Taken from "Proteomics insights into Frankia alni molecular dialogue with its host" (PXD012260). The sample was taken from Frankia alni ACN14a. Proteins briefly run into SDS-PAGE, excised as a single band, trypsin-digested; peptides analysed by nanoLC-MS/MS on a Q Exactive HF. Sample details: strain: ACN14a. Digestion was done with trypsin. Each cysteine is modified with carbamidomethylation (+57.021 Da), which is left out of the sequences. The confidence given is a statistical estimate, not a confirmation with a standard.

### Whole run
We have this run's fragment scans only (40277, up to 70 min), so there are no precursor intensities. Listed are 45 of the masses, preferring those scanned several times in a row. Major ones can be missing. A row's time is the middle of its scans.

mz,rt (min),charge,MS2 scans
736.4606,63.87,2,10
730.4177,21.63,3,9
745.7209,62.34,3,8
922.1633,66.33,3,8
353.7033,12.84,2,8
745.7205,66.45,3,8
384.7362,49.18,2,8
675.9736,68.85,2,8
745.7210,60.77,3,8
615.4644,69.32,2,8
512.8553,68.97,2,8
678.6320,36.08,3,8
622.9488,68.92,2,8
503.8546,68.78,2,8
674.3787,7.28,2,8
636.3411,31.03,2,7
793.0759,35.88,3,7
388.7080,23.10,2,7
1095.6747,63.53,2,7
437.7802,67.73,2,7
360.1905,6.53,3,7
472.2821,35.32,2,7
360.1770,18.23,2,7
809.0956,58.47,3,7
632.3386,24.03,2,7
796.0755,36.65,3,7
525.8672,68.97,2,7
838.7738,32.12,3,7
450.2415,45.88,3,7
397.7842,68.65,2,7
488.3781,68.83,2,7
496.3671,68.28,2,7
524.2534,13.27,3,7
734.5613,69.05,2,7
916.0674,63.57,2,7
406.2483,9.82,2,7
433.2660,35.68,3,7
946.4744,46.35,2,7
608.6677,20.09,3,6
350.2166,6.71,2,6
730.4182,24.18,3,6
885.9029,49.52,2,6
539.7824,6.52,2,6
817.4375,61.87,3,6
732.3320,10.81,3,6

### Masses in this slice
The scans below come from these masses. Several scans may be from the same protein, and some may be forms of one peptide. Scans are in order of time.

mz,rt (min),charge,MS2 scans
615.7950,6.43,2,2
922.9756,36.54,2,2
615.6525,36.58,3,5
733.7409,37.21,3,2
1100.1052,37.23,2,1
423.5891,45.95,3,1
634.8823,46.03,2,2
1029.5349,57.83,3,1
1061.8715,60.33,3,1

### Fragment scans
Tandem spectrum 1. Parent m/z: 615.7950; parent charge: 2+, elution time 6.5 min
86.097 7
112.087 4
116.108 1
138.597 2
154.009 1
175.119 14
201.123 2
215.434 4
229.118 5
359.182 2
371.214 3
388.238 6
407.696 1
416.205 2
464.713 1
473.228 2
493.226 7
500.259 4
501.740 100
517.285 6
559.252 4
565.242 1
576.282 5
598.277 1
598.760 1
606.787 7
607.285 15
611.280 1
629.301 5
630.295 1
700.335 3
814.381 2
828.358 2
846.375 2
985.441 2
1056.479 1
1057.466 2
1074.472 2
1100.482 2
Sequence: LDGNNAEEGRR (0.99)
Fragment matches: y9++ (501.740), prec-NH3++ (607.285), y1 (175.119), y9-NH3++ (493.226), imm. L/I (86.097), prec-H2O++ (606.787), y3 (388.238), y4 (517.285), y5-NH3 (629.301), b2 (229.118), y10++ (559.252), y4-NH3 (500.259), imm. R-NH3 (112.087), y3-NH3 (371.214), y6-NH3 (700.335), y9-NH3 (985.441), y10-NH3 (1100.482), y7++ (416.205), y7-NH3 (814.381), y8++ (473.228), y6++ (359.182), a2 (201.123), y7-NH3++ (407.696), b10 (1056.479), y8-NH3++ (464.713)

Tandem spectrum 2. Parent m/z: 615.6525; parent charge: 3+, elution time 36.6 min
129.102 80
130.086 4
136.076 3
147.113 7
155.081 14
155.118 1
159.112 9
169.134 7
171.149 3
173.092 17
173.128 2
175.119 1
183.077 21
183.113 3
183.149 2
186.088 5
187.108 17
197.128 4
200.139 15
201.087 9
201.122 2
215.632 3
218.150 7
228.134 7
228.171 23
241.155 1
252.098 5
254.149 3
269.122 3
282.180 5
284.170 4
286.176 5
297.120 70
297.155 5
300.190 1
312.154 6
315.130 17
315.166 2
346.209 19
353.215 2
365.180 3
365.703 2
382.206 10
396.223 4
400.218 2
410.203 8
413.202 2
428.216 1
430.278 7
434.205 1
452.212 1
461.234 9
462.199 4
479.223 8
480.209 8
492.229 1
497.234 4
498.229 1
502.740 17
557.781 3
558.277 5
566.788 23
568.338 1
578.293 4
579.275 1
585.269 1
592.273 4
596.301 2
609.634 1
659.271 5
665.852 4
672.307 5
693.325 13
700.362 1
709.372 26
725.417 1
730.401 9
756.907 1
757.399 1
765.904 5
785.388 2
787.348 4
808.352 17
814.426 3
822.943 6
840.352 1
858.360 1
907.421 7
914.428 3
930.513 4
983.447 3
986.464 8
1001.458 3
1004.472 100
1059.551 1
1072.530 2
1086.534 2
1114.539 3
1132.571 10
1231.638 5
Sequence: EANLSVVKPVDTMDGAAK (0.99)
Fragment matches: y10 (1004.472), y1-H2O (129.102), b3-H2O (297.120), y14++ (709.372), y11++ (566.788), internal VK (228.171), b2-H2O (183.077), y4 (346.209), b3 (315.130), y10++ (502.740), internal SV (187.108), y8 (808.352), a2 (173.092), y2-H2O (200.139), y7 (693.325), y11 (1132.571), b2 (201.087), y5 (461.234), internal SV-CO (159.112), b4-H2O (410.203), y10-H2O (986.464), y2 (218.150), y9 (907.421), internal PV-CO (169.134), y1 (147.113), internal NL (228.134), internal PVD (312.154), y16++ (822.943), internal AN (186.088), internal SVV (286.176), internal NLS-H2O (297.155), internal LSV-H2O (282.180), y12 (1231.638), y11-NH3++ (558.277), internal PVDTMD (659.271), y6 (592.273), b5-H2O (497.234), y13++ (665.852), internal PV (197.128), y1-NH3 (130.086), y11-H2O++ (557.781), y16-NH3++ (814.426), y2-NH3 (201.122), b6-H2O (596.301), internal PVDT (413.202), internal NLS (315.166), a4 (400.218), internal LSV (300.190), y14-H2O++ (700.362), y15-H2O++ (756.907), b4 (428.216), y15-NH3++ (757.399)

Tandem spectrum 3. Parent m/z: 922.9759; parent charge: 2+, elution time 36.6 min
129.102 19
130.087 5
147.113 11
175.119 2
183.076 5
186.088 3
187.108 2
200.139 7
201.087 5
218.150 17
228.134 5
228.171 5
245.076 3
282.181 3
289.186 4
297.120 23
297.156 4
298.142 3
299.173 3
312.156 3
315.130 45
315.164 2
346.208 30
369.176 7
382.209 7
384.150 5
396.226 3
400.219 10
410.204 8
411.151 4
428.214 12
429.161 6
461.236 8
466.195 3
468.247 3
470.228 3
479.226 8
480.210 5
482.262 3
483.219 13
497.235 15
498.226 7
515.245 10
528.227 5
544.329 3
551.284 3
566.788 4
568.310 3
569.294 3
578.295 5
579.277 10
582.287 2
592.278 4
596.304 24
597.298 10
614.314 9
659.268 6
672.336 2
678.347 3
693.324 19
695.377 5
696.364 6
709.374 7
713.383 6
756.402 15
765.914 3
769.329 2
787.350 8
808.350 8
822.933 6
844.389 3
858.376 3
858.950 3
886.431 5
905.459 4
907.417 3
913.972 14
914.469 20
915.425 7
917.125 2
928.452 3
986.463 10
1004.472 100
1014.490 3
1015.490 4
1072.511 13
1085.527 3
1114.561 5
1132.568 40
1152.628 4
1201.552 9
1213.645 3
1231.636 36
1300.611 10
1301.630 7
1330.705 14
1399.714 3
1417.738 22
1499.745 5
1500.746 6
Same neutral mass as scan 2, at another charge and at about the same time. Shared peaks include that scan's y8, y9, y10, y11, y11++, y12, y14++ and y16++.
Sequence: EANLSVVKPVDTMDGAAK (0.99)
Fragment matches: y10 (1004.472), b3 (315.130), y11 (1132.568), y12 (1231.636), y4 (346.208), b6-H2O (596.304), b3-H2O (297.120), y14 (1417.738), prec-NH3++ (914.469), y1-H2O (129.102), y7 (693.324), y2 (218.150), b5-H2O (497.235), y13 (1330.705), prec-H2O++ (913.972), b4 (428.214), y1 (147.113), a4 (400.219), y10-H2O (986.463), b5 (515.245), b6 (614.314), b4-H2O (410.204), y8 (808.350), y5 (461.236), y2-H2O (200.139), y14++ (709.374), internal PVDTMD (659.268), b7 (713.383), b14 isotope (1500.746), y16++ (822.933), b2-H2O (183.076), b7-H2O (695.377), internal NL (228.134), b14 (1499.745), y1-NH3 (130.087), y11-H2O (1114.561), internal VK (228.171), b2 (201.087), y6 (592.278), y11++ (566.788), y3 (289.186), b11 (1152.628), internal NLS-H2O (297.156), internal PVD (312.156), internal AN (186.088), y15++ (765.914), internal ANL (299.173), y9 (907.417), y14-H2O (1399.714), internal SV (187.108), internal NLS (315.164)
Probable second peptide in the scan: DETTVVEGSGDPDQIAGR, 2+, precursor 923.43. Ions: y1 (175.119), b2 (245.076), y7 (756.402), y9 (928.452), y12 (1201.552), y13 (1300.611)

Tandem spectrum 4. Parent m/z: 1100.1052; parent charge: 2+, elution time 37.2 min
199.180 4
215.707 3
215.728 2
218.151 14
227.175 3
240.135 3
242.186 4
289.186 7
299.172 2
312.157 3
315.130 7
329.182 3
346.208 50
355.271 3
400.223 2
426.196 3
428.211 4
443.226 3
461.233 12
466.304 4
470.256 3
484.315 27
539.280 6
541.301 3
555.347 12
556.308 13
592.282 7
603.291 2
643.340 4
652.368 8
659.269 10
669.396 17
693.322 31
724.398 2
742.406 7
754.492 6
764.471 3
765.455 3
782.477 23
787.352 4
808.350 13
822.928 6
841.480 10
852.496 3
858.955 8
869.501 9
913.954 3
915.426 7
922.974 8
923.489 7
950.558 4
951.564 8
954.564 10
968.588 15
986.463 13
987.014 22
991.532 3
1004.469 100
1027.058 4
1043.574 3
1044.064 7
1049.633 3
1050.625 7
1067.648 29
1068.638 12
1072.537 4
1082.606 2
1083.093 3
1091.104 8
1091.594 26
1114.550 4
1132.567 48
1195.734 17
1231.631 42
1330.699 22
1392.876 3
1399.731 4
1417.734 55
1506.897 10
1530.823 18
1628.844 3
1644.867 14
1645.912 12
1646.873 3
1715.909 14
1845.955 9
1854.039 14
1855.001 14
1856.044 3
Against scan 3, the neutral mass is about 354.26 Da heavier. Shared peaks include that scan's y7, y8, y10, y11, y12, y13, y14 and y16++. Moved by the same mass: scan 3's b2 to 555.347 (b5 here), b3 to 669.396 (b6 here), b4 to 782.477 (b7 here), b5 to 869.501 (b8 here), b6 to 968.588 (b9 here).
Sequence: ILKEANLSVVKPVDTMDGAAK (0.99)
Fragment matches: y10 (1004.469), y14 (1417.734), y4 (346.208), y11 (1132.567), y12 (1231.631), y7 (693.322), b10 (1067.648), b4 (484.315), prec-NH3++ (1091.594), b7 (782.477), y13 (1330.699), y19++ (987.014), y15 (1530.823), b11 (1195.734), b6 (669.396), b9 (968.588), b17 (1854.039), y17 (1715.909), y2 (218.151), y16 (1644.867), y10-H2O (986.463), y8 (808.350), b5 (555.347), y5 (461.233), b14 (1506.897), internal PVDTMD (659.269), b8 (869.501), prec-H2O++ (1091.104), b6-NH3 (652.368), y18++ (922.974), b9-NH3 (951.564), b10-NH3 (1050.625), y3 (289.186), y6 (592.282), internal EAN (315.130), y16++ (822.928), y11-H2O (1114.550), a2 (199.180), b4-H2O (466.304), internal EANL (428.211), b9-H2O (950.558), y14-H2O (1399.731), internal LK (242.186), b20++ (1027.058), b2 (227.175), b3 (355.271), b10-H2O (1049.633), internal PVD (312.157), y5-H2O (443.226), y20++ (1043.574), b8-NH3 (852.496), b19++ (991.532), y18-H2O++ (913.954), y4-NH3 (329.182), b7-H2O (764.471), b7-NH3 (765.455), internal ANL (299.172)

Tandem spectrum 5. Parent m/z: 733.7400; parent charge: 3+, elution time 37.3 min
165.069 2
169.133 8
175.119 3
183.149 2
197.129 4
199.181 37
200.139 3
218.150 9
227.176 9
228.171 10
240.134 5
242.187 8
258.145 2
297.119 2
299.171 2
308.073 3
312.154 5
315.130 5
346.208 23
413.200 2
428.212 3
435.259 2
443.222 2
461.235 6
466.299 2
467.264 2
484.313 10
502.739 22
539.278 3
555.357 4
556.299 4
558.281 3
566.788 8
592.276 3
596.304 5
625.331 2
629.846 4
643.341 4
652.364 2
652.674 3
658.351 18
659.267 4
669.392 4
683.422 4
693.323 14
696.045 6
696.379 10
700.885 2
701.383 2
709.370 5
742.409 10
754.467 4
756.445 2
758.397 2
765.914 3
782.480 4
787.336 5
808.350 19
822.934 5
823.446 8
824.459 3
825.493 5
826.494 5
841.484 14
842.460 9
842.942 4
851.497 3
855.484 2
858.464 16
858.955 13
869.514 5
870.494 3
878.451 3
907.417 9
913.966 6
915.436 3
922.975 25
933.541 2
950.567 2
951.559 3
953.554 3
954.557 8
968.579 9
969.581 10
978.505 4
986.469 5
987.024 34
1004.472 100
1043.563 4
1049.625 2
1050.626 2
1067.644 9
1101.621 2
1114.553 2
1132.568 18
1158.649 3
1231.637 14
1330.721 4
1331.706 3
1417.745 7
Same neutral mass as scan 4, in a different charge state and at about the same time. Recurring here: scan 4's y10, y11, y12, y14, y16++, y18++, y19++ and y20++.
Sequence: ILKEANLSVVKPVDTMDGAAK (0.99)
Fragment matches: y10 (1004.472), a2 (199.181), y19++ (987.024), y18++ (922.975), y4 (346.208), y10++ (502.739), y8 (808.350), y11 (1132.568), y19+++ (658.351), y12 (1231.637), y7 (693.323), internal VK (228.171), b9 isotope (969.581), b4 (484.313), y20+++ isotope (696.379), y2 (218.150), b9 (968.579), b2 (227.176), b10 (1067.644), y9 (907.417), y11++ (566.788), internal LK (242.187), b3-H2O++ (169.133), y14 (1417.745), y20+++ (696.045), y5 (461.235), y18-H2O++ (913.966), y16++ (822.934), y10-H2O (986.469), internal EAN (315.130), b8 (869.514), internal KE-H2O (240.134), y14++ (709.370), internal PVD (312.154), b7 (782.480), b6 (669.392), y19-NH3++ (978.505), internal PVDTMD (659.267), internal PV (197.129), y20++ (1043.563), internal EANL (428.212), y2-H2O (200.139), y15++ (765.914), b8-H2O (851.497), y6 (592.276), b9-NH3 (951.559), internal PVDT (413.200), internal EAN-H2O (297.119), b9-H2O (950.567), b10-NH3 (1050.626), b6-NH3 (652.364), b4-H2O (466.299), y11-H2O (1114.553), b10-H2O (1049.625), internal KE (258.145), y5-H2O (443.222), internal ANL (299.171), b8++ (435.259)

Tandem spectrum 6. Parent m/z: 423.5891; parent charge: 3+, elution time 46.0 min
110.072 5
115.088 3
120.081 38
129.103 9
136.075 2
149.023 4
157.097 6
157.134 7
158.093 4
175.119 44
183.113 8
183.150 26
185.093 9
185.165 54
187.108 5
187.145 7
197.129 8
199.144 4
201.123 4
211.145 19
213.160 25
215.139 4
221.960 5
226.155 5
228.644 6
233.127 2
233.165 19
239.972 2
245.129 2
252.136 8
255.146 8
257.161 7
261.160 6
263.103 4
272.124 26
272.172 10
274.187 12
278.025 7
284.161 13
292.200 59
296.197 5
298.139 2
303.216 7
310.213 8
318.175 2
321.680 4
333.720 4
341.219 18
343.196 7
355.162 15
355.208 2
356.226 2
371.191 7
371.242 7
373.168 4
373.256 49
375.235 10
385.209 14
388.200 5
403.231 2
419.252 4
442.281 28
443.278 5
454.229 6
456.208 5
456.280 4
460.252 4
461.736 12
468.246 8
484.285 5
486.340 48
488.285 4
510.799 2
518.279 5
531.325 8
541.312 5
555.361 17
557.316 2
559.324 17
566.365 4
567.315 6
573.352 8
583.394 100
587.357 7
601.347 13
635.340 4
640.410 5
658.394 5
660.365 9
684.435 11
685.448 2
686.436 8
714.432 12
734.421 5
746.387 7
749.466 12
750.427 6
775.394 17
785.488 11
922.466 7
Sequence: IVGDVTTPLVVR (0.99)
Fragment matches: y5 (583.394), y5++ (292.200), a2 (185.165), y3 (373.256), y4 (486.340), y1 (175.119), internal PL-CO (183.150), internal VGD (272.124), b2 (213.160), internal PL (211.145), b4 (385.209), y2 (274.187), y7 (785.488), y6 (684.435), internal VG-CO (129.103), internal PLV (310.213), internal VT-H2O (183.113), internal VGDV (371.191), y2-NH3 (257.161), b6-H2O (567.315), internal VG (157.097), internal VT (201.123), y1-NH3 (158.093), y6-H2O++ (333.720), y5-NH3 (566.365), internal VV (199.144), y3-NH3 (356.226)
Probable second peptide in the scan: VRPTFLLAVPR, 3+, precursor 423.60. Ions: y2 (272.172), y3 (371.242), y5 (555.361), b5 (601.347), b6 (714.432)

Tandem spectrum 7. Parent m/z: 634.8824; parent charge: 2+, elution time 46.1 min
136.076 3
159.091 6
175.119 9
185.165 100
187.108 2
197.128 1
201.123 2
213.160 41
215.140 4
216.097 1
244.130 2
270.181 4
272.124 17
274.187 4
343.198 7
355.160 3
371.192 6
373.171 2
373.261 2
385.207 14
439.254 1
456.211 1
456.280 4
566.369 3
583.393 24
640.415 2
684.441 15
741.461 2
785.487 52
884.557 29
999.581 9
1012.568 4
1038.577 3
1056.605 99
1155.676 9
Same neutral mass as scan 6, in a different charge state and at about the same time. The peaks in common include scan 6's b2, b4, y1, y2, y5, y6 and y7.
Sequence: IVGDVTTPLVVR (0.99)
Fragment matches: a2 (185.165), y10 (1056.605), y7 (785.487), b2 (213.160), y8 (884.557), y5 (583.393), internal VGD (272.124), y6 (684.441), b4 (385.207), y11 (1155.676), y1 (175.119), y9 (999.581), internal VGDV (371.192), b3 (270.181), y2 (274.187), y5-NH3 (566.369), internal GDVT (373.171), internal VT (201.123)

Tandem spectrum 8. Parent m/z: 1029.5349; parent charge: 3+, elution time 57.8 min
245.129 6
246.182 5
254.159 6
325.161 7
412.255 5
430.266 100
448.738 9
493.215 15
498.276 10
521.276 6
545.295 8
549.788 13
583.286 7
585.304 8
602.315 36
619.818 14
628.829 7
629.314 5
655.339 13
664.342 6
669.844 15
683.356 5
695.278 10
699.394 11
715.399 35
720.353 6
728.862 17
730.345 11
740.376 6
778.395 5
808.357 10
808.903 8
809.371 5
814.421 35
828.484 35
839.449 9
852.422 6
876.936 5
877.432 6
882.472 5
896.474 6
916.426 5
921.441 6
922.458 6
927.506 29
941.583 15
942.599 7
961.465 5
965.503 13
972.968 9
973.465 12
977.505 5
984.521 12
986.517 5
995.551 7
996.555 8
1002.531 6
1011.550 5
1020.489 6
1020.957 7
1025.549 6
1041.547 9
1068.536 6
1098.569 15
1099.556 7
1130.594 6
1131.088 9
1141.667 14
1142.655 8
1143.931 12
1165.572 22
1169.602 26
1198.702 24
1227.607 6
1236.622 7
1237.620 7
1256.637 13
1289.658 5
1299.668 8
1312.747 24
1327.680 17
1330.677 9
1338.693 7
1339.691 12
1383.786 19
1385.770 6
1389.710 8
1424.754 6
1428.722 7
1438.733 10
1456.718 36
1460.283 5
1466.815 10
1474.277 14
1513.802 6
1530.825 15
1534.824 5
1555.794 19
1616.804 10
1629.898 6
Sequence: RPANFLDIGGGASAEVM(+15.99)ANGLSIILGDPSVK isolated at M+1 (0.99)
Fragment matches: y4 (430.266), y6 (602.315), b15 (1456.718), y7 (715.399), b7 (814.421), y8 (828.484), b8 (927.506), b12 (1169.602), y13 (1312.747), y12 (1198.702), b16 (1555.794), y14 (1383.786), b14 (1327.680), b15++ (728.862), b11 (1098.569), y15 (1530.825), b13-H2O++ (619.818), b14-H2O++ (655.339), b13 (1256.637), b11++ (549.788), b9 (984.521), b20++ isotope (973.465), b6 (699.394), y15-CH4SO (1466.815), b10 (1041.547), b20++ (972.968), b12++ (585.304), y5 (545.295), a15 (1428.722), b13++ (628.829), b21-H2O++ (1020.489), b14++ (664.342), b10++ (521.276), y15-NH3 (1513.802), y16 (1629.898), b2 (254.159), b15-NH3++ (720.353), y4-H2O (412.255), b16++ (778.395), y2 (246.182)

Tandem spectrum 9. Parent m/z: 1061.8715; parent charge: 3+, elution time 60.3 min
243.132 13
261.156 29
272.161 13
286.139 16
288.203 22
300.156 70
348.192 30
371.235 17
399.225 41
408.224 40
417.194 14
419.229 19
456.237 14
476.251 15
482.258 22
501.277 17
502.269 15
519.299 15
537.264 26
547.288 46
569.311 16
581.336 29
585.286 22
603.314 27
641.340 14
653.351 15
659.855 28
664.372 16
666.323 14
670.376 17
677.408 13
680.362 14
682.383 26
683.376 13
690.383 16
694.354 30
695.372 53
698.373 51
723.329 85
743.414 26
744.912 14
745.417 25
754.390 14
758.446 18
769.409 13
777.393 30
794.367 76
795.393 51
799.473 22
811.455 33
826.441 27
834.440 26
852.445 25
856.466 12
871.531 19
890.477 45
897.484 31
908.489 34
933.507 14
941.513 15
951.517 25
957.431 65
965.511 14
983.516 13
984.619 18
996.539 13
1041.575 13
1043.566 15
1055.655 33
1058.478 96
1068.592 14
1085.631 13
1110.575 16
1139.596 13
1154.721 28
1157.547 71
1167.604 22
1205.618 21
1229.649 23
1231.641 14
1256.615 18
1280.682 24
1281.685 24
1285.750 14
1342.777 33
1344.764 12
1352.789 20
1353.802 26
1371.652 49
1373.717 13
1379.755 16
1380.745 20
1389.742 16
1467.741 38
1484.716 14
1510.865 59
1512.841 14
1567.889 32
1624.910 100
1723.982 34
Sequence: LEGEVGIIGNGAGLVMSTLDVVTYAGEEFGGK isolated at M+1 (0.98)
Fragment matches: y10 (1058.478), y7 (723.329), y8 (794.367), y11 (1157.547), b3 (300.156), y9 (957.431), b7 (698.373), y13 (1371.652), internal EVGI (399.225), y4 (408.224), b8 (811.455), y3 (261.156), y5 (537.264), b14 isotope (1281.685), b14 (1280.682), b13 (1167.604), b6 (585.286), y12 (1256.615), a7 (670.376), b15 (1379.755), b12 (1110.575), internal GEV (286.139), y14 (1484.716), b7-H2O (680.362), b2 (243.132), a3 (272.161)

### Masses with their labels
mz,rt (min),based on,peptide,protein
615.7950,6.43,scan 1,LDGNNAEEGRR,sucC
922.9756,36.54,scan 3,EANLSVVKPVDTMDGAAK,sucC
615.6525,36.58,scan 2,EANLSVVKPVDTMDGAAK,sucC
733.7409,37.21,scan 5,ILKEANLSVVKPVDTMDGAAK,sucC
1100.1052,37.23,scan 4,ILKEANLSVVKPVDTMDGAAK,sucC
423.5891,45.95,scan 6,IVGDVTTPLVVR,sucC
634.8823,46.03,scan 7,IVGDVTTPLVVR,sucC
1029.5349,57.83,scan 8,RPANFLDIGGGASAEVM(+15.99)ANGLSIILGDPSVK isolated at M+1,sucC
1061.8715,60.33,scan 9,LEGEVGIIGNGAGLVMSTLDVVTYAGEEFGGK isolated at M+1,sucC

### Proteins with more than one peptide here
- Scans 1, 2, 3, 4, 5, 6, 7, 8 and 9: 6 peptides of Succinate--CoA ligase [ADP-forming] subunit beta (sucC, Q0RRK0). These scans cover residues 264-326 and 352-395 of its 405 residues.